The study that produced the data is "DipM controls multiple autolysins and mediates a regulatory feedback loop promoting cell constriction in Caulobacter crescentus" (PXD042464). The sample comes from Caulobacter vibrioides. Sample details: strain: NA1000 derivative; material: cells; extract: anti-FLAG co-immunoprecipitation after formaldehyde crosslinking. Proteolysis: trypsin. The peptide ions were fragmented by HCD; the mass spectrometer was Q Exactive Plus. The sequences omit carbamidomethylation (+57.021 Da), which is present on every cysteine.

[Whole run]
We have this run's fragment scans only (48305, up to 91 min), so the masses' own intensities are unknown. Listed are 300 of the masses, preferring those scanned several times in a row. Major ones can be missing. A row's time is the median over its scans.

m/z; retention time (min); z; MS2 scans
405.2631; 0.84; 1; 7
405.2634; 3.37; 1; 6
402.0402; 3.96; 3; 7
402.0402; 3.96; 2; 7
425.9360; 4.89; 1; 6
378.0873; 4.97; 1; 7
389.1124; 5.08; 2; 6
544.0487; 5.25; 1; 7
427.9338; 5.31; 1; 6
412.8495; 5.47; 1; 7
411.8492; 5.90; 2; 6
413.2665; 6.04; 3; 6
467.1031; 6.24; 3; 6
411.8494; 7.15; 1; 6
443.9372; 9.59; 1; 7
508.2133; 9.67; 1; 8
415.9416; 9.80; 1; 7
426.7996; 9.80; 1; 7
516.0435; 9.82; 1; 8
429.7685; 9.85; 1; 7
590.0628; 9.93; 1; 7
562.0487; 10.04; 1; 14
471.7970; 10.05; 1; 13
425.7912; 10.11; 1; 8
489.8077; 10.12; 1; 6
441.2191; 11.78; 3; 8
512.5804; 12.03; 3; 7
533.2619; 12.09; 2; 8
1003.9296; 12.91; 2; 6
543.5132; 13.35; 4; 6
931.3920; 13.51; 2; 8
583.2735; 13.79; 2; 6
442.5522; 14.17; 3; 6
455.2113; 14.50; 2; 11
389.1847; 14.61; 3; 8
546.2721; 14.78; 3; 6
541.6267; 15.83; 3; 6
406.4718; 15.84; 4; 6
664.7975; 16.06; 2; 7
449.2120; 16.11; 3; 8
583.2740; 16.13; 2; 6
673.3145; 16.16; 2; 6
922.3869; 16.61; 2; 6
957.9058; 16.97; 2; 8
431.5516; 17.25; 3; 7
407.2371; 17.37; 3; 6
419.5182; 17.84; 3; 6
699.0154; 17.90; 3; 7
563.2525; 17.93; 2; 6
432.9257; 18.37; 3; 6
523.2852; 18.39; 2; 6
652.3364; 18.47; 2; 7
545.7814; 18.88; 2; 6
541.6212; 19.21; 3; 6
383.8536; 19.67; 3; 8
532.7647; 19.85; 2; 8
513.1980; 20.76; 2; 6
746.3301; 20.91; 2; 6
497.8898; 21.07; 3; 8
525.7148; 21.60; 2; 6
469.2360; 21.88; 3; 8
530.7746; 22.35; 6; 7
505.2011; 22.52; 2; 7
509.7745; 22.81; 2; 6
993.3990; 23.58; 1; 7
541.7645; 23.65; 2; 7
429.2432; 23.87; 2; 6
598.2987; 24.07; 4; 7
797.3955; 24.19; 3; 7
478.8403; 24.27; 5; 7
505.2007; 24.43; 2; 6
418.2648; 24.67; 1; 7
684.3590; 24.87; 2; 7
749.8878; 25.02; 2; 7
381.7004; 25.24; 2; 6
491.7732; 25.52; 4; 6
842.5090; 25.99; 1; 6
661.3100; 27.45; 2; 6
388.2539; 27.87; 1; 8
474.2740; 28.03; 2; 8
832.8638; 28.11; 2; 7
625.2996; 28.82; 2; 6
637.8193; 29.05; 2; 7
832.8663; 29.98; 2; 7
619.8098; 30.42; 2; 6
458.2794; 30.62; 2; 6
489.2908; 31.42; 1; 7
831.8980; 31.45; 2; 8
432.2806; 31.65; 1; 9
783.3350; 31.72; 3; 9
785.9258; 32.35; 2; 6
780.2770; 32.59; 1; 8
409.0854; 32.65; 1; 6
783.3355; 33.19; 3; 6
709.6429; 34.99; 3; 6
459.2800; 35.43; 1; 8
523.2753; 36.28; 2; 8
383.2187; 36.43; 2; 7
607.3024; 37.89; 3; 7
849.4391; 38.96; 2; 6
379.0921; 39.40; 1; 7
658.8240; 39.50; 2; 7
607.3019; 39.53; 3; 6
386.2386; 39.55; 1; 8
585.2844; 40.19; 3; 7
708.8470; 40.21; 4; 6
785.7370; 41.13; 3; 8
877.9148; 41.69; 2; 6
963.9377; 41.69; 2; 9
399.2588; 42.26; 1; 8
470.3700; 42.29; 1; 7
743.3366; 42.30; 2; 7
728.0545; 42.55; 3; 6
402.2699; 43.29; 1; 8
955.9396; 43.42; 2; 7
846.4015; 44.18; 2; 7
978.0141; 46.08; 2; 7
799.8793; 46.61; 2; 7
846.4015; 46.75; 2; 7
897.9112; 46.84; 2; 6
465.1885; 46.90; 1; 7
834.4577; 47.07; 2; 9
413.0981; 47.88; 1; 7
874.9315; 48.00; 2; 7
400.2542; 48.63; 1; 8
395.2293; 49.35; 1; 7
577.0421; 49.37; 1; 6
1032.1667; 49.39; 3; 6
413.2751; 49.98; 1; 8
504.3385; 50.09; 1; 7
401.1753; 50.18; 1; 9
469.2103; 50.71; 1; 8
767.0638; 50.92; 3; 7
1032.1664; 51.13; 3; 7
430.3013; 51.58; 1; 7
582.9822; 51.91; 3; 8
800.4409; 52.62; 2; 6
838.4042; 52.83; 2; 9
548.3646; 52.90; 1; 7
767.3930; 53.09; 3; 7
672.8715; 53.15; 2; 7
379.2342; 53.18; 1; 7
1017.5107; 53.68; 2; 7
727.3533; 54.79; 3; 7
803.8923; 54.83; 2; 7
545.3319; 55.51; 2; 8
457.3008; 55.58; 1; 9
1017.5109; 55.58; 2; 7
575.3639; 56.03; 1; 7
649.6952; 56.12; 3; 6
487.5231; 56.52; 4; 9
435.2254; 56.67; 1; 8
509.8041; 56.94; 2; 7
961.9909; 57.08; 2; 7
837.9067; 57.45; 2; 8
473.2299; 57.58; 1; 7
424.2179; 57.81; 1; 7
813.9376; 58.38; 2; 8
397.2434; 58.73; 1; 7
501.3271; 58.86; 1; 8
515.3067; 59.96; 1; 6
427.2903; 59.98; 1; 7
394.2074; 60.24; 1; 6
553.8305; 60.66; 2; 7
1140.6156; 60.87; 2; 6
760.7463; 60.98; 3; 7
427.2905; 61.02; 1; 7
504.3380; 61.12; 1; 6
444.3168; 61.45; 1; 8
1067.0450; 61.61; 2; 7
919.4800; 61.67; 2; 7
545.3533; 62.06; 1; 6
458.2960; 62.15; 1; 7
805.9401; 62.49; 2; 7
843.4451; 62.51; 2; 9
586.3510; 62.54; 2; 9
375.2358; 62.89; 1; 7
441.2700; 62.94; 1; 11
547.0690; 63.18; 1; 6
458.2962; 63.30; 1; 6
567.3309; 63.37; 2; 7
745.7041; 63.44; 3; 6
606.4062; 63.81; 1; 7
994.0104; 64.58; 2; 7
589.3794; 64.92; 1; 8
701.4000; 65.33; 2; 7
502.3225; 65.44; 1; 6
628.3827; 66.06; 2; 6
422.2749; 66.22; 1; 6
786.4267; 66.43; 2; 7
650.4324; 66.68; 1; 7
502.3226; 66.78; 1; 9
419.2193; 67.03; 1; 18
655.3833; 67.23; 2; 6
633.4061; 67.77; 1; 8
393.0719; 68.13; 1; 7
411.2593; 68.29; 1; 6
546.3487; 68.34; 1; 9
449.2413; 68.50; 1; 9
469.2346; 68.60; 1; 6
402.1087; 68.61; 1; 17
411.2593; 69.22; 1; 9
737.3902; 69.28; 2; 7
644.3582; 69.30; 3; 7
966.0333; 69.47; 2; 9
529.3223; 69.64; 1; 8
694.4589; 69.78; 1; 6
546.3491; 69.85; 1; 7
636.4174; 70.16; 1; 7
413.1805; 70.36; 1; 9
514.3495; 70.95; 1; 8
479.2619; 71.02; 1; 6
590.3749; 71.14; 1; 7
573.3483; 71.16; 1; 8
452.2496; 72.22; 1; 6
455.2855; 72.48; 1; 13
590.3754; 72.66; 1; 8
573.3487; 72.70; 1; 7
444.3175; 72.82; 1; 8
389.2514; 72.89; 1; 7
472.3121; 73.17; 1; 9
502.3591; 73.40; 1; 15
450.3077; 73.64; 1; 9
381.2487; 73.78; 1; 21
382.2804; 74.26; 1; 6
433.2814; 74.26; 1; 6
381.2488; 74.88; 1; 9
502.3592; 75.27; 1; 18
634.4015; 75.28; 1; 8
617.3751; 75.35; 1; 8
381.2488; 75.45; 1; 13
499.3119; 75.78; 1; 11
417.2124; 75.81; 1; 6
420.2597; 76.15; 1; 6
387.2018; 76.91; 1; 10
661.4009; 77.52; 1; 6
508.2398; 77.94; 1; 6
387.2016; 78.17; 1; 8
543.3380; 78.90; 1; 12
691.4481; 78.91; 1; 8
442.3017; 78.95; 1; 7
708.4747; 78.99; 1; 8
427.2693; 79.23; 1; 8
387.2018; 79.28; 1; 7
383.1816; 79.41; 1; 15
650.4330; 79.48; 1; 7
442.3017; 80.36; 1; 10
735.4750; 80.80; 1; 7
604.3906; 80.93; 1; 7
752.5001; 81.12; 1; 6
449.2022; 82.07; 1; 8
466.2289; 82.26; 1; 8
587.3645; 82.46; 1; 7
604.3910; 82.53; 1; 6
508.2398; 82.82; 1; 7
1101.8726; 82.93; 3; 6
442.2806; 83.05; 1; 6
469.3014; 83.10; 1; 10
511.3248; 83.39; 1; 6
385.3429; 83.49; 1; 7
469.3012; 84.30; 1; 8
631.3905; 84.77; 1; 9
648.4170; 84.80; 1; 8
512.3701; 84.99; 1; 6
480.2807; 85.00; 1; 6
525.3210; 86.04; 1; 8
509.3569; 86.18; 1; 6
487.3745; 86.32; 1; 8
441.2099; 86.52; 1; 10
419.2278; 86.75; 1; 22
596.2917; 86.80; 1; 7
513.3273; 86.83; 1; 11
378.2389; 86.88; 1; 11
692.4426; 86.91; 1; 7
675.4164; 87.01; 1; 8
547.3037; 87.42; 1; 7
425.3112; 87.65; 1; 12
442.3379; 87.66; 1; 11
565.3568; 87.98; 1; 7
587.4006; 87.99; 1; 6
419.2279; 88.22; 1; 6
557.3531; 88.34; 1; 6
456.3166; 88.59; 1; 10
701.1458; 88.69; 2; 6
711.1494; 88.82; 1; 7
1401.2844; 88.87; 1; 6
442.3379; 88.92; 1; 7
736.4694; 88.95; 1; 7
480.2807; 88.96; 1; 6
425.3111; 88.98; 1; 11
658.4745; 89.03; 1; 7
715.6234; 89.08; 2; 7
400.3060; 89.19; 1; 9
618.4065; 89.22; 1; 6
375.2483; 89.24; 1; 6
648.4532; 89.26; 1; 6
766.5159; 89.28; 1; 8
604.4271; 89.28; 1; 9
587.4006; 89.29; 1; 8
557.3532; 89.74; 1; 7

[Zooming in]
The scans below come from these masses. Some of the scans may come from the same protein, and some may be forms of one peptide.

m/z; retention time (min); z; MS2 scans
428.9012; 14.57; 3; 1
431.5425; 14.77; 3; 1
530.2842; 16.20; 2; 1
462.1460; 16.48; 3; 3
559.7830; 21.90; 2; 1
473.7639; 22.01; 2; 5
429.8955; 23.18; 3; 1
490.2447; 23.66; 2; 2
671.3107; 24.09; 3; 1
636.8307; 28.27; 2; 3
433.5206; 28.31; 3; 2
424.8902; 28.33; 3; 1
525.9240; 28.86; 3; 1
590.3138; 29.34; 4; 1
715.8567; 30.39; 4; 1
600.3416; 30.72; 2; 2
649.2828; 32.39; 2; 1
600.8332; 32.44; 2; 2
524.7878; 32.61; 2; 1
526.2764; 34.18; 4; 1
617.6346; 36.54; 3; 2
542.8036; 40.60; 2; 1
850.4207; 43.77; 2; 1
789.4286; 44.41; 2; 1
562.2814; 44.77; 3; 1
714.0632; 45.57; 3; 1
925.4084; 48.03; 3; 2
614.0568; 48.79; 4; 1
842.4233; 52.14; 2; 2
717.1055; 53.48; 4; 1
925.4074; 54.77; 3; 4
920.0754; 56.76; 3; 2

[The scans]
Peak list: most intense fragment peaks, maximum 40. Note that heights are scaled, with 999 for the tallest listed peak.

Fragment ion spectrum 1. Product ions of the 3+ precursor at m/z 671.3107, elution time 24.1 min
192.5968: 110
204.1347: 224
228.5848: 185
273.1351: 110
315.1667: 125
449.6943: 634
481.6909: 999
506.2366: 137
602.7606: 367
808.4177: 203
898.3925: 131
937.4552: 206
Candidates, best first:
  HYRDM[+15.9949]QDIEFTVEQGK 90%
From: Pyruvate, phosphate dikinase (CCNA_01538, A0A0H3C7L8)
Identified fragments: y2 = 204.1347, a2 = 273.1351, y3-NH3 = 315.1667, b7++ = 481.6909, b9++ = 602.7606, y7 = 808.4177, y8 = 937.4552

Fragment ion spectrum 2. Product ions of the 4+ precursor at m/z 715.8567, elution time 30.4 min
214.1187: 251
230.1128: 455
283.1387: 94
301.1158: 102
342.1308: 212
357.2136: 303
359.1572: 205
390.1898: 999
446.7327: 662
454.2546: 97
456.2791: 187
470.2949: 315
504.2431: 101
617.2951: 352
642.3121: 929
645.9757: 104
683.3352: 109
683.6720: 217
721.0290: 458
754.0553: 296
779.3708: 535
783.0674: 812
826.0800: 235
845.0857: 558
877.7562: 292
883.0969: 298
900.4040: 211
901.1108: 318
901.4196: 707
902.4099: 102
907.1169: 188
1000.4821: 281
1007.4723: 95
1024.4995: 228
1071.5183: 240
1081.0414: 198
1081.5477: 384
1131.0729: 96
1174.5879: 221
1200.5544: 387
Candidates, best first:
  AAANGESVILVREETSPEDIHGMHAAR 99%
From: Pyruvate, phosphate dikinase (CCNA_01538, A0A0H3C7L8)
Identified fragments: b3 = 214.1187, int. NGE = 301.1158, int. PED = 342.1308, y7++ = 390.1898, y8++ = 446.7327, y4 = 454.2546, y9++ = 504.2431, y11++ = 617.2951, y6 = 642.3121, y18+++ = 683.3352, y18+++ 13C = 683.6720, y19+++ = 721.0290, y20+++ = 754.0553, y7 = 779.3708, y21+++ = 783.0674, y22+++ = 826.0800, y23+++ = 845.0857, y24+++ = 883.0969, y9 = 1007.4723, y18++ = 1024.4995, y19++ = 1081.0414, y19++ 13C = 1081.5477

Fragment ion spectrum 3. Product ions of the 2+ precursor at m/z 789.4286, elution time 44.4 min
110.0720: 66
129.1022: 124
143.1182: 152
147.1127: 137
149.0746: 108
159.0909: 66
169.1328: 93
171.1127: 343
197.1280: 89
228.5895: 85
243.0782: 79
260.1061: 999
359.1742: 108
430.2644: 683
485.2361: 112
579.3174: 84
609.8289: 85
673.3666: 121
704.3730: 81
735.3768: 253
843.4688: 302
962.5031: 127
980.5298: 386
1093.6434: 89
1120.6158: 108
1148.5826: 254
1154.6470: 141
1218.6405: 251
Candidates, best first:
  AVENALHGLGWPSVK 99%
From: Phosphoribosylformylglycinamidine synthase subunit PurS (purS, A0A0H3CCH0)
Identified fragments: Imm-H = 110.0720, y1-H2O = 129.1022, a2 = 143.1182, y1 = 147.1127, Imm-W = 159.0909, b2 = 171.1127, y4 = 430.2644, b5 = 485.2361, y6 = 673.3666, y13++ = 704.3730, b7 = 735.3768, y8 = 843.4688, b10 = 962.5031, y9 = 980.5298, b11 = 1148.5826

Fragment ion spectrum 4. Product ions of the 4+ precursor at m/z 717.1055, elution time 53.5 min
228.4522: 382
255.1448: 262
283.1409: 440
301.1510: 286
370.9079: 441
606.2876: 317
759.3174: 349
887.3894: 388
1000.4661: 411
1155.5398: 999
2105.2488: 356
Candidates, best first:
  AAGGSVIPVDSEHSAIFQVLQSECAHR 60%
From: 1-deoxy-D-xylulose 5-phosphate reductoisomerase (dxr, B8GWR7), if the peptide is right
Identified fragments: int. GGSV = 301.1510, y6 = 759.3174, y7 = 887.3894, y8 = 1000.4661, y20++ = 1155.5398

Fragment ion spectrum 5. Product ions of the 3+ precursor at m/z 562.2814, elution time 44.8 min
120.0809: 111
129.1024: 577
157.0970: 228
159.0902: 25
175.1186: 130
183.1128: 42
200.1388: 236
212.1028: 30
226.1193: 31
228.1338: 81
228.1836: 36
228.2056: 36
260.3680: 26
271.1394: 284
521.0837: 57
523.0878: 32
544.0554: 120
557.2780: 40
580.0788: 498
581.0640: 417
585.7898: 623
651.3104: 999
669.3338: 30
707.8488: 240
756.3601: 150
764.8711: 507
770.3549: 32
Candidates, best first: no confident match

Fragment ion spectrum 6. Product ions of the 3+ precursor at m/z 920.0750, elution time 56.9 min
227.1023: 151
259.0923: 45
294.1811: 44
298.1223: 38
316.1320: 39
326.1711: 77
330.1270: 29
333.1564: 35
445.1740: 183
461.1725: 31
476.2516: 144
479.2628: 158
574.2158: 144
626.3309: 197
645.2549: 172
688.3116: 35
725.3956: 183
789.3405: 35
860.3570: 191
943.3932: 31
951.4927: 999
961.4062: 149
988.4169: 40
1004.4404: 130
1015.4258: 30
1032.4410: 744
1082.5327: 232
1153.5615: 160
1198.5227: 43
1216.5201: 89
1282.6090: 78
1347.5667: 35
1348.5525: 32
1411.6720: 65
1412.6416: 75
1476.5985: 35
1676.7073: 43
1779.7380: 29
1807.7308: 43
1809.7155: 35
Candidates, best first:
  AAREEMGDTAPSMEEAMPEVFGQFK 99%
From: Pyruvate, phosphate dikinase (CCNA_01538, A0A0H3C7L8)
Identified fragments: int. PE = 227.1023, int. EE = 259.0923, y2 = 294.1811, int. PSM-H2O = 298.1223, int. PSM = 316.1320, int. PEV = 326.1711, int. EEA = 330.1270, int. FGQ = 333.1564, int. PSME = 445.1740, int. MEEA = 461.1725, y8++ = 476.2516, y4 = 479.2628, int. PSMEE = 574.2158, y5 = 626.3309, int. PSMEEA = 645.2549, b6 = 688.3116, y6 = 725.3956, b8 = 860.3570, b9-H2O = 943.3932, y8 = 951.4927, b9 = 961.4062, a10 = 1004.4404, b10-NH3 = 1015.4258, b10 = 1032.4410, y9 = 1082.5327, y10 = 1153.5615, b12-H2O = 1198.5227, b12 = 1216.5201, y11 = 1282.6090, b13 = 1347.5667, y12 = 1411.6720, b14 = 1476.5985, b16 = 1676.7073, a17 = 1779.7380, b17 = 1807.7308

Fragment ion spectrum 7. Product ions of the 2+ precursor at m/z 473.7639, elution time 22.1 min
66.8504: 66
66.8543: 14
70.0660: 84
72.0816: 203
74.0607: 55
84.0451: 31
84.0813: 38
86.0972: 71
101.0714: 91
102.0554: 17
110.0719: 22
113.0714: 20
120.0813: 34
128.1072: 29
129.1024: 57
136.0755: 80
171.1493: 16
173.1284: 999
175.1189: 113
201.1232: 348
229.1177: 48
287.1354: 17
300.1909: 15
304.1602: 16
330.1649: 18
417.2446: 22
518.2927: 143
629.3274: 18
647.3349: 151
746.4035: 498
Candidates, best first:
  TVVETLER 99%
From: Pyruvate, phosphate dikinase (CCNA_01538, A0A0H3C7L8)
Identified fragments: Imm-V = 72.0816, a1 = 74.0607, Imm-E-H2O = 84.0451, Imm-L/I = 86.0972, Imm-E = 102.0554, a2 = 173.1284, y1 = 175.1189, b2 = 201.1232, int. VE = 229.1177, y2-NH3 = 287.1354, b3 = 300.1909, y2 = 304.1602, int. VET = 330.1649, y3 = 417.2446, y4 = 518.2927, y5-H2O = 629.3274, y5 = 647.3349, y6 = 746.4035

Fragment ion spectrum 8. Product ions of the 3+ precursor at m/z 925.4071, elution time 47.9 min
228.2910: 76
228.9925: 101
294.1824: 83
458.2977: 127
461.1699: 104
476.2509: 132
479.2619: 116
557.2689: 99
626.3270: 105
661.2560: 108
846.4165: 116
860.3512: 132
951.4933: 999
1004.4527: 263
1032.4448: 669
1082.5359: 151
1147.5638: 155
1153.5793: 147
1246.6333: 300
Relative to scan 6, this peptide measures about 16.00 Da heavier. The peaks in common include scan 6's b10, y2, y4, y5, y8, y8++, y9 and y10.
Candidates, best first:
  AAREEMGDTAPSM[+15.9949]EEAMPEVFGQFK 90%
From: Pyruvate, phosphate dikinase (CCNA_01538, A0A0H3C7L8)
Identified fragments: y2 = 294.1824, int. PSM[+15.9949]E = 461.1699, y8++ = 476.2509, y4 = 479.2619, b5 = 557.2689, y5 = 626.3270, b8 = 860.3512, y8 = 951.4933, a10 = 1004.4527, b10 = 1032.4448, y9 = 1082.5359, y10 = 1153.5793

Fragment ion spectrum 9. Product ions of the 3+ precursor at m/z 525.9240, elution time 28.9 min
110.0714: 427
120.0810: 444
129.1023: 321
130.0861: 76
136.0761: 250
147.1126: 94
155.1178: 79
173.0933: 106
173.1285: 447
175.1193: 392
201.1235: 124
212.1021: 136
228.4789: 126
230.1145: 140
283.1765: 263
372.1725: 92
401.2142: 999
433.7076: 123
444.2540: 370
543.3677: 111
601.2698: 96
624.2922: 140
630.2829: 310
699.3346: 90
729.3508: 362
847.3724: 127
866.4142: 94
Candidates, best first:
  GATVFAYHVNDPER 99%
From: Glucose-1-phosphate thymidylyltransferase (CCNA_01199, A0A0H3C7C7)
Identified fragments: Imm-H = 110.0714, Imm-F = 120.0810, Imm-Y = 136.0761, int. AT = 173.0933, int. TV-CO = 173.1285, y1 = 175.1193, int. TV = 201.1235, b3-H2O = 212.1021, b3 = 230.1145, y3 = 401.2142, y7++ = 433.7076, y10++ = 624.2922, y5 = 630.2829, y6 = 729.3508, y7 = 866.4142

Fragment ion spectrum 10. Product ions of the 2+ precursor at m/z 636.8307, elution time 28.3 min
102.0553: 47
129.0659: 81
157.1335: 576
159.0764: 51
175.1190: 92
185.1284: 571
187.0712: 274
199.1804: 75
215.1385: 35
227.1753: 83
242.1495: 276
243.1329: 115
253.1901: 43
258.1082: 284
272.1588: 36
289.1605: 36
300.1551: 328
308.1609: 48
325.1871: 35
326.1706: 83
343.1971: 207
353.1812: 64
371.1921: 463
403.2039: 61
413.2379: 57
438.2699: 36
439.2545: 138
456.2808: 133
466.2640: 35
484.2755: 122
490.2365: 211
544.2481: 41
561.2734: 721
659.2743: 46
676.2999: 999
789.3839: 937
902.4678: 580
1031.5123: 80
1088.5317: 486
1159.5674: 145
Candidates, best first:
  LAGELLDASNNR 99%
From: Small ribosomal subunit protein uS7 (rpsG, B8H415)
Identified fragments: Imm-E = 102.0553, int. AG = 129.0659, a2 = 157.1335, int. AS = 159.0764, y1 = 175.1190, b2 = 185.1284, int. GE = 187.0712, int. LL-CO = 199.1804, int. EL-CO = 215.1385, int. LL = 227.1753, b3 = 242.1495, int. EL = 243.1329, int. AGE = 258.1082, y2 = 289.1605, int. GEL = 300.1551, a4 = 343.1971, b4-H2O = 353.1812, b4 = 371.1921, y3 = 403.2039, int. GELL = 413.2379, a5 = 456.2808, b5-H2O = 466.2640, b5 = 484.2755, y4 = 490.2365, y5-NH3 = 544.2481, y5 = 561.2734, y6-NH3 = 659.2743, y6 = 676.2999, y7 = 789.3839, y8 = 902.4678, y9 = 1031.5123, y10 = 1088.5317, y11 = 1159.5674

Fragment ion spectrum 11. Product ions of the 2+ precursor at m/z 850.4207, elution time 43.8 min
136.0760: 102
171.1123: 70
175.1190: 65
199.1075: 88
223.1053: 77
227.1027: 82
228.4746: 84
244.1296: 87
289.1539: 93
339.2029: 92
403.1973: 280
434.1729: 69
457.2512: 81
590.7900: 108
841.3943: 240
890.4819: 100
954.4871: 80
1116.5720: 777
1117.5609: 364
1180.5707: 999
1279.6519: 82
Candidates, best first:
  LGVSYPEIYEM[+15.9949]QVR 90%
From: Pyruvate, phosphate dikinase (CCNA_01538, A0A0H3C7L8)
Identified fragments: Imm-Y = 136.0760, b2 = 171.1123, y1 = 175.1190, int. PE-CO = 199.1075, int. PE = 227.1027, int. GVS = 244.1296, b4-H2O = 339.2029, y9++ = 590.7900, y6 = 841.3943, y7-CH4SO = 890.4819, y7 = 954.4871, y9-CH4SO = 1116.5720, y9 = 1180.5707

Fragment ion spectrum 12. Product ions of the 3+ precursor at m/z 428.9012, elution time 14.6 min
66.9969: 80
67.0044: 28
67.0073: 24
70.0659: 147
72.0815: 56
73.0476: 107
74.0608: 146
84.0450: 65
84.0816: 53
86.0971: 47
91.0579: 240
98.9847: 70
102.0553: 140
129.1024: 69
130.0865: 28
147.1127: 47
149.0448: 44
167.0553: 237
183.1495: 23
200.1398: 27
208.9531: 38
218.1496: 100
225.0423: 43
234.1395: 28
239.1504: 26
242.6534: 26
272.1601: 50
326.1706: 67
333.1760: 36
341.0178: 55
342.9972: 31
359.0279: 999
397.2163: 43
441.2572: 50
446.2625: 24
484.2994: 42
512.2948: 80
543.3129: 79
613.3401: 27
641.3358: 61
Candidates, best first:
  VRANAETPLDAK 99%
From: Pyruvate, phosphate dikinase (CCNA_01538, A0A0H3C7L8)
Identified fragments: Imm-P = 70.0659, Imm-V = 72.0815, y1++ = 74.0608, Imm-E-H2O = 84.0450, Imm-K-NH3 = 84.0816, Imm-L/I = 86.0971, Imm-E = 102.0553, y1-H2O = 129.1024, y1-NH3 = 130.0865, y1 = 147.1127, y2-H2O = 200.1398, y2 = 218.1496, b2-NH3 = 239.1504, y5++ = 272.1601, int. PLD = 326.1706, y3 = 333.1760, b4 = 441.2572, y4 = 446.2625, a5 = 484.2994, b5 = 512.2948, y5 = 543.3129, a6 = 613.3401, b6 = 641.3358

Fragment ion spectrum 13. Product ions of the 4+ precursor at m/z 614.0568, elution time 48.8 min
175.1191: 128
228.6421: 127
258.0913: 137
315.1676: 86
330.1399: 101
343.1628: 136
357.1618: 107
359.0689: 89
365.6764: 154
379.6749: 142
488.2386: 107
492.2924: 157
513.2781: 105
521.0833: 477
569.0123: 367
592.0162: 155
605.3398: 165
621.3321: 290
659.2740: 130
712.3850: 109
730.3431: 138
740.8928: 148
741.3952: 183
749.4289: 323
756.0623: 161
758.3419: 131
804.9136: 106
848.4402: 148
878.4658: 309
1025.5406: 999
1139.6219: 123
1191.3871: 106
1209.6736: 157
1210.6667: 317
Candidates, best first:
  GMGRPCVSGAGDVAIFEKEGLFR 99%
From: Pyruvate, phosphate dikinase (CCNA_01538, A0A0H3C7L8)
Identified fragments: y1 = 175.1191, int. PC = 258.0913, int. KEG = 315.1676, b6++ = 330.1399, int. AGDV = 343.1628, int. PCV = 357.1618, b7++ = 379.6749, y4 = 492.2924, y8++ = 513.2781, y10++ = 605.3398, y5 = 621.3321, b6 = 659.2740, y12++ = 712.3850, a7 = 730.3431, y13++ = 740.8928, y13++ 13C = 741.3952, y6 = 749.4289, b7 = 758.3419, y15++ = 804.9136, y16++ = 848.4402, y7 = 878.4658, y8 = 1025.5406, y10 = 1209.6736

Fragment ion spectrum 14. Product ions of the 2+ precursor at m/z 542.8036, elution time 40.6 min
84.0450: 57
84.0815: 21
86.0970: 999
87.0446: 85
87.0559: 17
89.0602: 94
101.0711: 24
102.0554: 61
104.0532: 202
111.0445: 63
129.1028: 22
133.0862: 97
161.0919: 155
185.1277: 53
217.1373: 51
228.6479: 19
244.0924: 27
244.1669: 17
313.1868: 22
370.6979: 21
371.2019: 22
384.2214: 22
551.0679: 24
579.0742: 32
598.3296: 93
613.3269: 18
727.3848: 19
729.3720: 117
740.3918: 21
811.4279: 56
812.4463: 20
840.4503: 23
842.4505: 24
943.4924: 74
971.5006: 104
Candidates, best first:
  IAQAIDQALAA 99%
From: FrnE protein (CCNA_01919, A0A0H3C932)
Identified fragments: Imm-Q-NH3 = 84.0450, Imm-L/I = 86.0970, Imm-Q = 101.0711, y2 = 161.0919, b2 = 185.1277, int. DQ = 244.0924, b3 = 313.1868, b4 = 384.2214, b7 = 740.3918, b8 = 811.4279, y10 = 971.5006

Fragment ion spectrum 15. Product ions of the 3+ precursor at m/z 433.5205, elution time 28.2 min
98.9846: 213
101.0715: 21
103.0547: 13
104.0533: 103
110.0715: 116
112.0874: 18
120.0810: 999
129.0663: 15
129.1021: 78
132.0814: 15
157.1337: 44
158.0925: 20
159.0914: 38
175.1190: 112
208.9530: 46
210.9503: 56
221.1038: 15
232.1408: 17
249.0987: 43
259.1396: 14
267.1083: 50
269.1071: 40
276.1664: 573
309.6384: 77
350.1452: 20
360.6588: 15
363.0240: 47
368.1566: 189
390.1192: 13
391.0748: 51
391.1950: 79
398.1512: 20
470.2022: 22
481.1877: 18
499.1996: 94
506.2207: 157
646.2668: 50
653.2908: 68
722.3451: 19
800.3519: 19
Candidates, best first:
  TEHMFFDDTR 99%
From: Pyruvate, phosphate dikinase (CCNA_01538, A0A0H3C7L8)
Identified fragments: Imm-M = 104.0533, Imm-H = 110.0715, Imm-R-NH3 = 112.0874, Imm-F = 120.0810, y1-NH3 = 158.0925, y1 = 175.1190, int. EH-H2O = 249.0987, y2-NH3 = 259.1396, int. EH = 267.1083, int. HM = 269.1071, y2 = 276.1664, b3-H2O = 350.1452, b3 = 368.1566, y3 = 391.1950, int. EHM = 398.1512, b4-H2O = 481.1877, b4 = 499.1996, y4 = 506.2207, b5 = 646.2668, y5 = 653.2908, y6 = 800.3519

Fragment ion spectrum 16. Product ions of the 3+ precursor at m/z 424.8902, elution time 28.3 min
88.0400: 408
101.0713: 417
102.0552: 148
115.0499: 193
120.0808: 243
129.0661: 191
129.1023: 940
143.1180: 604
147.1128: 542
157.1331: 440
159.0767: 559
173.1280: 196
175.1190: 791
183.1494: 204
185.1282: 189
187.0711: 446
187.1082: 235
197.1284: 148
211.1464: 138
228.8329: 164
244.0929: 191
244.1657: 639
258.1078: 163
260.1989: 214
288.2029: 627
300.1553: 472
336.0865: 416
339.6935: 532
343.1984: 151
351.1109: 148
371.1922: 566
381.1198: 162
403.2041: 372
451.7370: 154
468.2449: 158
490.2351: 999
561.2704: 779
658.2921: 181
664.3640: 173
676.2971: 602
The same neutral mass as scan 10, at another charge and at about the same time. The peaks in common include scan 10's b2, b4, y1, y3, y4, y5 and y6.
Candidates, best first:
  LAGELLDASNNR 99%
From: Small ribosomal subunit protein uS7 (rpsG, B8H415)
Identified fragments: Imm-D = 88.0400, Imm-E = 102.0552, a2 = 157.1331, y1 = 175.1190, b2 = 185.1282, int. AGE = 258.1078, int. GEL = 300.1553, a4 = 343.1984, b4 = 371.1922, y3 = 403.2041, y8++ = 451.7370, y4 = 490.2351, y5 = 561.2704, y6-H2O = 658.2921, y6 = 676.2971

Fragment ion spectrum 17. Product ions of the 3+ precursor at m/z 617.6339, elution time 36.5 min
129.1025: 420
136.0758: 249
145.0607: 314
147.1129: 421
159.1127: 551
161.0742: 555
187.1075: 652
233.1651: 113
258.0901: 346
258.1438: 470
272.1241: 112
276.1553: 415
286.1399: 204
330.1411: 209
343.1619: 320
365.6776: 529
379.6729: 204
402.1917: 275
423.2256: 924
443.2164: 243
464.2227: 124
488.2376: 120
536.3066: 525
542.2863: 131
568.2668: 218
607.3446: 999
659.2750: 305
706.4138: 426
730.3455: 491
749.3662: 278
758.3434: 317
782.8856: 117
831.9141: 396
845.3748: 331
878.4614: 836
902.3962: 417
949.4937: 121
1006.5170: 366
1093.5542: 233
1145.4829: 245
Against scan 13, this peptide measures about 602.32 Da lighter. Shared peaks include scan 13's b6, b6++, b7 and b7++. Moved by the same mass: scan 13's y6 to 147.1129 (y1 here), y7 to 276.1553 (y2 here), y8 to 423.2256 (y3 here), y10 to 607.3446 (y5 here).
Candidates, best first:
  GMGRPCVSGAGDVAIFEK 99%
From: Pyruvate, phosphate dikinase (CCNA_01538, A0A0H3C7L8)
Identified fragments: y1-H2O = 129.1025, int. SG = 145.0607, y1 = 147.1129, int. VS-CO = 159.1127, a2 = 161.0742, int. VS = 187.1075, int. PC = 258.0901, y2-H2O = 258.1438, int. GDV = 272.1241, y2 = 276.1553, int. DVA = 286.1399, b6++ = 330.1411, int. AGDV = 343.1619, b7++ = 379.6729, b4 = 402.1917, y3 = 423.2256, y4 = 536.3066, y5 = 607.3446, b6 = 659.2750, y6 = 706.4138, a7 = 730.3455, b7 = 758.3434, y16++ = 831.9141, b8 = 845.3748, y8 = 878.4614, b9 = 902.3962, y9 = 949.4937, y10 = 1006.5170, y11 = 1093.5542, b12 = 1145.4829

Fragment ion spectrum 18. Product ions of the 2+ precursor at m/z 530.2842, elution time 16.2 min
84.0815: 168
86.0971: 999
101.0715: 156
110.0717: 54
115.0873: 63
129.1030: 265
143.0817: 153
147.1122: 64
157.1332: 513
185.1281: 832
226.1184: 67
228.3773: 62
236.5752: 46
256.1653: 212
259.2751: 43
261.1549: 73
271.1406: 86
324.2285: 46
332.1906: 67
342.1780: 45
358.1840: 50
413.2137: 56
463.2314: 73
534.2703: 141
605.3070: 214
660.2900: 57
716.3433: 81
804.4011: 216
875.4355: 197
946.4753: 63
Candidates, best first:
  LAAAQAAMANK 99%
From: Pyruvate, phosphate dikinase (CCNA_01538, A0A0H3C7L8)
Identified fragments: Imm-K-NH3 = 84.0815, Imm-L/I = 86.0971, Imm-Q = 101.0715, int. AA-CO = 115.0873, y1-H2O = 129.1030, int. AA = 143.0817, y1 = 147.1122, a2 = 157.1332, b2 = 185.1281, b3 = 256.1653, y2 = 261.1549, int. AAQ = 271.1406, y3 = 332.1906, int. AAAQ = 342.1780, y4 = 463.2314, y5 = 534.2703, y6 = 605.3070, y7-NH3 = 716.3433, y8 = 804.4011, y9 = 875.4355, y10 = 946.4753

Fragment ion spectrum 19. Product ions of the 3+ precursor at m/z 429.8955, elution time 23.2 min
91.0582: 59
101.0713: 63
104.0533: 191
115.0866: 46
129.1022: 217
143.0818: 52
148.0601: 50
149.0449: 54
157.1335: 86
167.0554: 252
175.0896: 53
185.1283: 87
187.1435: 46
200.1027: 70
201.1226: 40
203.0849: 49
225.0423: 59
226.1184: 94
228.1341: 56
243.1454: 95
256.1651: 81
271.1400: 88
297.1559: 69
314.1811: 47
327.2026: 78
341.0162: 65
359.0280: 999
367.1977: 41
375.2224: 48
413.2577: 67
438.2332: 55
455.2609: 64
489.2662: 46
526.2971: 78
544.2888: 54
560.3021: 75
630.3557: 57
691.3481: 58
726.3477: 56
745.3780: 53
Against scan 18, the neutral mass is about 228.11 Da heavier. Shared peaks include that scan's b2 and b3. Shifted by that mass: that scan's y1 to 375.2224 (y3 here), y2 to 489.2662 (y4 here), y3 to 560.3021 (y5 here), y4 to 691.3481 (y6 here).
Candidates, best first:
  LAAAQAAMANKVE 99%
From: Pyruvate, phosphate dikinase (CCNA_01538, A0A0H3C7L8)
Identified fragments: Imm-Q = 101.0713, Imm-M = 104.0533, y1 = 148.0601, a2 = 157.1335, b2 = 185.1283, b3 = 256.1651, int. AAQ = 271.1400, int. ANK = 314.1811, b4 = 327.2026, y3 = 375.2224, b5-NH3 = 438.2332, b5 = 455.2609, y4 = 489.2662, b6 = 526.2971, y5 = 560.3021, y6 = 691.3481

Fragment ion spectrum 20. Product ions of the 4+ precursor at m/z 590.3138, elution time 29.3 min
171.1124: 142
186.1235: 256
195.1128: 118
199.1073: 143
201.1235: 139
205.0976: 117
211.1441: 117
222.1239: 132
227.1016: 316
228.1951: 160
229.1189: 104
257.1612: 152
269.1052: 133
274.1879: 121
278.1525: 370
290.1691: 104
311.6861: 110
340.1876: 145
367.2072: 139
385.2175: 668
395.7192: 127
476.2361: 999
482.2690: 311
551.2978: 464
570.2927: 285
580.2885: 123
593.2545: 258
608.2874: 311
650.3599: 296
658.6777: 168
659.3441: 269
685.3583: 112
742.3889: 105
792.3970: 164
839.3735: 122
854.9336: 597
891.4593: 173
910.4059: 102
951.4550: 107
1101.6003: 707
Candidates, best first:
  AGKQPPAPEIMHPLVAKGEEMK 99%
From: Pyruvate, phosphate dikinase (CCNA_01538, A0A0H3C7L8)
Identified fragments: int. VA = 171.1124, int. GK = 186.1235, int. PP = 195.1128, int. PE-CO = 199.1073, int. PL = 211.1441, int. PE = 227.1016, b3 = 257.1612, int. MH = 269.1052, y2 = 278.1525, b6++ = 290.1691, int. PEI = 340.1876, b4-H2O = 367.2072, b4 = 385.2175, b5 = 482.2690, y10++ = 551.2978, y15+++ = 570.2927, y5 = 593.2545, int. PEIMH = 608.2874, b7 = 650.3599, y18+++ = 658.6777, y12++ = 685.3583, y7 = 792.3970, y15++ = 854.9336, y8 = 891.4593, y10 = 1101.6003

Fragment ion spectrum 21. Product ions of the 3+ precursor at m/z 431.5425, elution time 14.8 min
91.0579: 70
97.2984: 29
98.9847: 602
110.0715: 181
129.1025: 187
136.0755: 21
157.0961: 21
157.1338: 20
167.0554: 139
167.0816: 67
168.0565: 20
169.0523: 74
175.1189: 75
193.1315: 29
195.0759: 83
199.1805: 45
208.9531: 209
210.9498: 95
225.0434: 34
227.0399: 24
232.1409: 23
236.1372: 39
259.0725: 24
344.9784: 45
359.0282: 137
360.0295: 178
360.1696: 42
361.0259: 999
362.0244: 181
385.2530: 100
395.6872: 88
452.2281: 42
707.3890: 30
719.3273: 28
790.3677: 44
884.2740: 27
Candidates, best first:
  EM[+15.9949]ILADDEKGR 90%
From: Pyruvate, phosphate dikinase (CCNA_01538, A0A0H3C7L8)
Identified fragments: y1 = 175.1189, y2 = 232.1409, y4-H2O++ = 236.1372, b2-H2O = 259.0725, y6++ = 360.1696, y7++ = 395.6872, y8++ = 452.2281, y6 = 719.3273, y7 = 790.3677

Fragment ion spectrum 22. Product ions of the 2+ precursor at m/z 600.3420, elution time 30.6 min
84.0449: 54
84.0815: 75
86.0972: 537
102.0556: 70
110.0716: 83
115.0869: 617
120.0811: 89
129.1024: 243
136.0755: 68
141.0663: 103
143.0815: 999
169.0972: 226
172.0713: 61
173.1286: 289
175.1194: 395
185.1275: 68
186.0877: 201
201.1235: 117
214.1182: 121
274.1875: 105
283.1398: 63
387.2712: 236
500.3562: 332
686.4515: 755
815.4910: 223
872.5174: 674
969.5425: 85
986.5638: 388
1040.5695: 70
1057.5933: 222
Candidates, best first:
  AAANGESVILVR 99%
From: Pyruvate, phosphate dikinase (CCNA_01538, A0A0H3C7L8)
Identified fragments: Imm-E-H2O = 84.0449, Imm-L/I = 86.0972, Imm-E = 102.0556, a2 = 115.0869, b2 = 143.0815, int. NG = 172.0713, y1 = 175.1194, int. AN = 186.0877, b3 = 214.1182, y2 = 274.1875, y3 = 387.2712, y4 = 500.3562, y6 = 686.4515, y7 = 815.4910, y8 = 872.5174, y9-NH3 = 969.5425, y9 = 986.5638, y10-NH3 = 1040.5695, y10 = 1057.5933

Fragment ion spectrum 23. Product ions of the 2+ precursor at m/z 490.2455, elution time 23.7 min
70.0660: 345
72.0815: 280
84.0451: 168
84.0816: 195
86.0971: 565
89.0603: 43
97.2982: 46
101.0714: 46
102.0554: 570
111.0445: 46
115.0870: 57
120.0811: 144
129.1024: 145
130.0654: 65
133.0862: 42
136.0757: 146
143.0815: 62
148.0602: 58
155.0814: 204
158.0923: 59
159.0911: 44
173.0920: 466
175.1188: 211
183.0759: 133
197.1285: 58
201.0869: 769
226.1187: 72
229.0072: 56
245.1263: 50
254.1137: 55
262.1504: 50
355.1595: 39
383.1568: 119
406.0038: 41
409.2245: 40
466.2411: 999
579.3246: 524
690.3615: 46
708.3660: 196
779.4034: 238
Candidates, best first:
  EAAEIGFSR 99%
From: Vegetatible incompatibility protein HET-E-1 (CCNA_00326, A0A0H3C517)
Identified fragments: Imm-E-H2O = 84.0451, Imm-L/I = 86.0971, a1 = 102.0554, int. AA-CO = 115.0870, Imm-F = 120.0811, int. AA = 143.0815, y1-NH3 = 158.0923, a2 = 173.0920, y1 = 175.1188, b2-H2O = 183.0759, b2 = 201.0869, y2-NH3 = 245.1263, b3-H2O = 254.1137, y2 = 262.1504, b4-H2O = 383.1568, y4 = 466.2411, y5 = 579.3246, y6-H2O = 690.3615, y6 = 708.3660, y7 = 779.4034

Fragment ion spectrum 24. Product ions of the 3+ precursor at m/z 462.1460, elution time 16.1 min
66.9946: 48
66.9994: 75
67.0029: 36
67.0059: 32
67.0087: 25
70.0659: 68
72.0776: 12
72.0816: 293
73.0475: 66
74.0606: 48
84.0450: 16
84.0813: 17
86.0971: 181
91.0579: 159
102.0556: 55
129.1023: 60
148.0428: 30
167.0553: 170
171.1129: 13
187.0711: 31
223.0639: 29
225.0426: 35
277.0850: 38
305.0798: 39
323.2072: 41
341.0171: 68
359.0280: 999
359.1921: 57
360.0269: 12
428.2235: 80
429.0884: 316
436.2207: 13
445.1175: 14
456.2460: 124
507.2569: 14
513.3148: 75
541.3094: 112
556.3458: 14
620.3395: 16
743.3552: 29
Candidates, best first: no peptide assigned

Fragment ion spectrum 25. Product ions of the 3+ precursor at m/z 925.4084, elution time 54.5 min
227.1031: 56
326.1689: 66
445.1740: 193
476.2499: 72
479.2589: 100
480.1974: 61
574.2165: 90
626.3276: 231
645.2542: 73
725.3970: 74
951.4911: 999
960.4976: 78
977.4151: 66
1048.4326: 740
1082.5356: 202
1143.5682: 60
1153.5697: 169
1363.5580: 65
The same precursor as scan 8, but 7 min later. A modification may sit on another residue here, which would move the fragments between the two sites. The peaks in common include scan 8's y4, y5, y8, y8++, y9 and y10.
Candidates, best first:
  AAREEM[+15.9949]GDTAPSMEEAMPEVFGQFK 90%
From: Pyruvate, phosphate dikinase (CCNA_01538, A0A0H3C7L8)
Identified fragments: int. PE = 227.1031, int. PEV = 326.1689, int. PSME = 445.1740, y8++ = 476.2499, y4 = 479.2589, b9-H2O++ = 480.1974, int. PSMEE = 574.2165, y5 = 626.3276, int. PSMEEA = 645.2542, y6 = 725.3970, y8 = 951.4911, b10 = 1048.4326, y9 = 1082.5356, y10 = 1153.5697, b13 = 1363.5580

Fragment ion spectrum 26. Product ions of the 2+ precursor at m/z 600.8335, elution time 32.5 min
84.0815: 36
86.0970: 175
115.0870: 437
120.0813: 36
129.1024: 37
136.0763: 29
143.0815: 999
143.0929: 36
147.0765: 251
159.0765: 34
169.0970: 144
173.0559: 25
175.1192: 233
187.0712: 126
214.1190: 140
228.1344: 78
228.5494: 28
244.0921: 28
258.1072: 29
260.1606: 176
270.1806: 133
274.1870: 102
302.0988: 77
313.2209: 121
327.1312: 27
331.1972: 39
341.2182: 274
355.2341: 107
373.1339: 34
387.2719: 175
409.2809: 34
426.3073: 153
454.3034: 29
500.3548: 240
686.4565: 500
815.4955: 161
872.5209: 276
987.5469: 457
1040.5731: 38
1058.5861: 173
Compared with scan 22, the neutral mass is about 0.98 Da heavier. Recurring here: scan 22's b3, y1, y2, y3, y4, y6, y7 and y8. Shifted by that mass: that scan's y9 to 987.5469, y10 to 1058.5861.
Candidates, best first:
  AAAN[+0.9840]GESVILVR 99%
From: Pyruvate, phosphate dikinase (CCNA_01538, A0A0H3C7L8)
Identified fragments: Imm-L/I = 86.0970, a2 = 115.0870, b2 = 143.0815, int. AN[+0.9840]-CO = 159.0765, int. N[+0.9840]G = 173.0559, y1 = 175.1192, int. AN[+0.9840] = 187.0712, b3 = 214.1190, int. AN[+0.9840]G = 244.0921, int. AAN[+0.9840] = 258.1072, y2 = 274.1870, int. N[+0.9840]GE = 302.0988, int. AN[+0.9840]GE = 373.1339, y3 = 387.2719, y4 = 500.3548, y6 = 686.4565, y7 = 815.4955, y8 = 872.5209, y9 = 987.5469, y10-H2O = 1040.5731, y10 = 1058.5861

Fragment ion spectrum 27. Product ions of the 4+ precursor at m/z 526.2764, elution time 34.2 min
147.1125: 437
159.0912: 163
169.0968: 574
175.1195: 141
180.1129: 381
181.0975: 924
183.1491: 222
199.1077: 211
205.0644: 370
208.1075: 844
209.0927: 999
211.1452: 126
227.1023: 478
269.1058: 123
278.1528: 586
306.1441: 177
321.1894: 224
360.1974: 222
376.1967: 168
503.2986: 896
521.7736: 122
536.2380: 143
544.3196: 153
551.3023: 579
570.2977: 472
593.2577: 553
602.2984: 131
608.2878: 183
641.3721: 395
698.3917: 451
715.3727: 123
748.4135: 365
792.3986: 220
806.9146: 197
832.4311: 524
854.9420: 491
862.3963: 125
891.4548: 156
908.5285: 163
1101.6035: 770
Compared with scan 20, this peptide measures about 256.15 Da lighter. Shared peaks include scan 20's y2, y5, y7, y8, y10, y10++, y15++ and y15+++.
Candidates, best first:
  QPPAPEIMHPLVAKGEEMK 90%
From: Pyruvate, phosphate dikinase (CCNA_01538, A0A0H3C7L8)
Identified fragments: y1 = 147.1125, int. PA = 169.0968, int. PL-CO = 183.1491, int. PE-CO = 199.1077, b2-H2O = 208.1075, b2-NH3 = 209.0927, int. PL = 211.1452, int. PE = 227.1023, int. MH = 269.1058, y2 = 278.1528, b3-NH3 = 306.1441, b4-H2O = 376.1967, p-H2O++++ = 521.7736, y4 = 536.2380, y10++ = 551.3023, y15+++ = 570.2977, y5 = 593.2577, b6-H2O = 602.2984, int. PEIMH = 608.2878, b7-H2O = 715.3727, y7 = 792.3986, y15++ = 854.9420, y8 = 891.4548, y10 = 1101.6035
Another precursor seems to contribute: AGSATPSPPIGPALGQR [z=3] - y1 = 175.1195, y3 = 360.1974, y5 = 544.3196, y6 = 641.3721, y7 = 698.3917, y9 = 908.5285

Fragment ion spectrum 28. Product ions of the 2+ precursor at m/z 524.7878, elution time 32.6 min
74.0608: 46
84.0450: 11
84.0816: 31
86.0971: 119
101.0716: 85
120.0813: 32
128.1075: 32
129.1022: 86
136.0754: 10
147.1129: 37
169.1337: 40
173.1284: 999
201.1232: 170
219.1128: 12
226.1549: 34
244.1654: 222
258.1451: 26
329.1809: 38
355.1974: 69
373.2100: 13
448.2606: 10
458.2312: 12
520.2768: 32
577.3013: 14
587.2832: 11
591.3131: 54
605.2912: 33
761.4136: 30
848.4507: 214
Candidates, best first:
  TVSGLAFEPK 99%
From: Vegetatible incompatibility protein HET-E-1 (CCNA_00326, A0A0H3C517)
Identified fragments: a1 = 74.0608, Imm-E-H2O = 84.0450, Imm-K-NH3 = 84.0816, Imm-L/I = 86.0971, Imm-F = 120.0813, y1-H2O = 129.1022, y1 = 147.1129, a2 = 173.1284, b2 = 201.1232, int. AF = 219.1128, y2-H2O = 226.1549, y2 = 244.1654, int. SGL = 258.1451, int. SGLA = 329.1809, y3-H2O = 355.1974, y3 = 373.2100, y4 = 520.2768, y5 = 591.3131, y7 = 761.4136, y8 = 848.4507

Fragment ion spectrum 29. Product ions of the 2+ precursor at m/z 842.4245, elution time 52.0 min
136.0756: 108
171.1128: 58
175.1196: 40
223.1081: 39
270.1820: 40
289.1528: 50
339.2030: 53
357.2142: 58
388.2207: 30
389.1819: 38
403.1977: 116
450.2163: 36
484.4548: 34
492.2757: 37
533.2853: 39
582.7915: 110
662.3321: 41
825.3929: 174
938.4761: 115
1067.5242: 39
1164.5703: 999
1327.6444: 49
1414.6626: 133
Relative to scan 11, the neutral mass is about 15.99 Da lighter. The peaks in common include that scan's b2 and y1. Moved by the same mass, divided by the ion's charge: that scan's y6 to 825.3929, y7 to 938.4761, y9 to 1164.5703, y9++ to 582.7915.
Candidates, best first:
  LGVSYPEIYEMQVR 99%
From: Pyruvate, phosphate dikinase (CCNA_01538, A0A0H3C7L8)
Identified fragments: Imm-Y = 136.0756, b2 = 171.1128, y1 = 175.1196, b3 = 270.1820, b4-H2O = 339.2030, b4 = 357.2142, y4 = 533.2853, y9++ = 582.7915, y5 = 662.3321, y6 = 825.3929, y7 = 938.4761, y8 = 1067.5242, y9 = 1164.5703, y10 = 1327.6444, y11 = 1414.6626

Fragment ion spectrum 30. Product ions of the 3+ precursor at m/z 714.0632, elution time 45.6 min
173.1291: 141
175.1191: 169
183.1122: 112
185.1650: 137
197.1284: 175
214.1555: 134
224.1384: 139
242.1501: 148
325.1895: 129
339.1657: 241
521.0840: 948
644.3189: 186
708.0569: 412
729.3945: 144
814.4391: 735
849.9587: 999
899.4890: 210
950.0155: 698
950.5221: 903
Candidates, best first:
  QLTVAGIVRPEDISSANTIR 90%
From: Flagellar L-ring protein (flgH, P22606)
Identified fragments: y1 = 175.1191, a2 = 214.1555, b2-H2O = 224.1384, b2 = 242.1501, b3-H2O = 325.1895, p-H2O+++ = 708.0569, y13++ = 729.3945, y15++ = 814.4391, y16++ = 849.9587, y17++ = 899.4890, y18++ = 950.0155, y18++ 13C = 950.5221

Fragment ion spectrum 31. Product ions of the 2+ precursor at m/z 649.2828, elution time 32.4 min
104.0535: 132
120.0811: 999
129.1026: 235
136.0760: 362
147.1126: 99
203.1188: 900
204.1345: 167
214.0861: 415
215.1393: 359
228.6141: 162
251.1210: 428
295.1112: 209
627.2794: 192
Candidates, best first:
  FM[+15.9949]NYVMYEGK 90%
From: Small ribosomal subunit protein uS7 (rpsG, B8H415)
Identified fragments: Imm-M = 104.0535, Imm-F = 120.0811, y1-H2O = 129.1026, Imm-Y = 136.0760, y1 = 147.1126, y2 = 204.1345, b2 = 295.1112, y5 = 627.2794

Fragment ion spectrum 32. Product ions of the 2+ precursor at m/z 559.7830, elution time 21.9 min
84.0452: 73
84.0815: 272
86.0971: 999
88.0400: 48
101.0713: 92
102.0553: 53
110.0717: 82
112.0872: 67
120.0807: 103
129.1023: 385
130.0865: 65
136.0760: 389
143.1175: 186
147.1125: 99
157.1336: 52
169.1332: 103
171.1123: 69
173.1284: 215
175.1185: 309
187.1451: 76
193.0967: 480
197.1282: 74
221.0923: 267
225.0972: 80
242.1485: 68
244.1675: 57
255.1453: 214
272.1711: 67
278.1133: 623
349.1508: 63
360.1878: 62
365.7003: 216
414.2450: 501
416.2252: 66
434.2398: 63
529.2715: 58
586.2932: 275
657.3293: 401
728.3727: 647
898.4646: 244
Candidates, best first:
  GYGLAAGDAAPR 99%
From: Triphosphate tunnel metalloenzyme family protein (CCNA_03637, A0A0H3CDM4)
Identified fragments: Imm-L/I = 86.0971, Imm-D = 88.0400, Imm-R-NH3 = 112.0872, Imm-Y = 136.0760, int. GL-CO = 143.1175, int. GL = 171.1123, y1 = 175.1185, a2 = 193.0967, b2 = 221.0923, int. GLA = 242.1485, y2-NH3 = 255.1453, y2 = 272.1711, b3 = 278.1133, y4 = 414.2450, y5 = 529.2715, y6 = 586.2932, y7 = 657.3293, y8 = 728.3727, y10 = 898.4646

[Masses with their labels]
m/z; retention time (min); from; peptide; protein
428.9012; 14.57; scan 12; VRANAETPLDAK; Pyruvate, phosphate dikinase (A0A0H3C7L8)
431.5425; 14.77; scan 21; EM[+15.9949]ILADDEKGR; Pyruvate, phosphate dikinase (A0A0H3C7L8)
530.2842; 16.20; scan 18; LAAAQAAMANK; Pyruvate, phosphate dikinase (A0A0H3C7L8)
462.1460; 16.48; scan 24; unknown; -
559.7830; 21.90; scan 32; GYGLAAGDAAPR; Triphosphate tunnel metalloenzyme family protein (A0A0H3CDM4)
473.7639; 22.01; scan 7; TVVETLER; Pyruvate, phosphate dikinase (A0A0H3C7L8)
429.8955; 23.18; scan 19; LAAAQAAMANKVE; Pyruvate, phosphate dikinase (A0A0H3C7L8)
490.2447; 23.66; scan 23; EAAEIGFSR; Vegetatible incompatibility protein HET-E-1 (A0A0H3C517)
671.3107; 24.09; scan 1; HYRDM[+15.9949]QDIEFTVEQGK; Pyruvate, phosphate dikinase (A0A0H3C7L8)
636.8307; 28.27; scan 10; LAGELLDASNNR; rpsG
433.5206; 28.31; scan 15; TEHMFFDDTR; Pyruvate, phosphate dikinase (A0A0H3C7L8)
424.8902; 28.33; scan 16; LAGELLDASNNR; rpsG
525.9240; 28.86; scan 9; GATVFAYHVNDPER; Glucose-1-phosphate thymidylyltransferase (A0A0H3C7C7)
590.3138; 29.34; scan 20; AGKQPPAPEIMHPLVAKGEEMK; Pyruvate, phosphate dikinase (A0A0H3C7L8)
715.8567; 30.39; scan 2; AAANGESVILVREETSPEDIHGMHAAR; Pyruvate, phosphate dikinase (A0A0H3C7L8)
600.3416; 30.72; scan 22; AAANGESVILVR; Pyruvate, phosphate dikinase (A0A0H3C7L8)
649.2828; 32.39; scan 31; FM[+15.9949]NYVMYEGK; rpsG
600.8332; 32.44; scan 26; AAAN[+0.9840]GESVILVR; Pyruvate, phosphate dikinase (A0A0H3C7L8)
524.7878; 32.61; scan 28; TVSGLAFEPK; Vegetatible incompatibility protein HET-E-1 (A0A0H3C517)
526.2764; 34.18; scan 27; QPPAPEIMHPLVAKGEEMK; Pyruvate, phosphate dikinase (A0A0H3C7L8)
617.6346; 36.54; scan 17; GMGRPCVSGAGDVAIFEK; Pyruvate, phosphate dikinase (A0A0H3C7L8)
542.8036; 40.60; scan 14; IAQAIDQALAA; FrnE protein (A0A0H3C932)
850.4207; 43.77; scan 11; LGVSYPEIYEM[+15.9949]QVR; Pyruvate, phosphate dikinase (A0A0H3C7L8)
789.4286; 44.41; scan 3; AVENALHGLGWPSVK; purS
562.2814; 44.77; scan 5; unknown; -
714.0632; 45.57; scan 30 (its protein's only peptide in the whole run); QLTVAGIVRPEDISSANTIR; flgH (rests on one peptide)
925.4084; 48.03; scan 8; AAREEMGDTAPSM[+15.9949]EEAMPEVFGQFK; Pyruvate, phosphate dikinase (A0A0H3C7L8)
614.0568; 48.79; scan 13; GMGRPCVSGAGDVAIFEKEGLFR; Pyruvate, phosphate dikinase (A0A0H3C7L8)
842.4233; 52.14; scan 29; LGVSYPEIYEMQVR; Pyruvate, phosphate dikinase (A0A0H3C7L8)
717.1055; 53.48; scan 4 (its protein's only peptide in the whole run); AAGGSVIPVDSEHSAIFQVLQSECAHR (uncertain); dxr, if the peptide is right (rests on one peptide)
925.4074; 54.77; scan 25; AAREEM[+15.9949]GDTAPSMEEAMPEVFGQFK; Pyruvate, phosphate dikinase (A0A0H3C7L8)
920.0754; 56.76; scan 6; AAREEMGDTAPSMEEAMPEVFGQFK; Pyruvate, phosphate dikinase (A0A0H3C7L8)

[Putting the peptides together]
- Scans 1, 2, 6, 7, 8, 11, 12, 13, 15, 17, 18, 19, 20, 21, 22, 25, 26, 27 and 29: 15 peptides of Pyruvate, phosphate dikinase (CCNA_01538, A0A0H3C7L8). These scans cover residues 304-352, 437-463, 482-504, 556-567, 582-591, 597-607, 689-702, 714-735 and 884-896 of its 896 residues.
- Scans 10, 16 and 31: 2 peptides of Small ribosomal subunit protein uS7 (rpsG, B8H415). These scans cover residues 26-35 and 121-132 of its 157 residues.
- Scans 23 and 28: 2 peptides of Vegetatible incompatibility protein HET-E-1 (CCNA_00326, A0A0H3C517). These scans cover residues 134-143 and 252-260 of its 343 residues.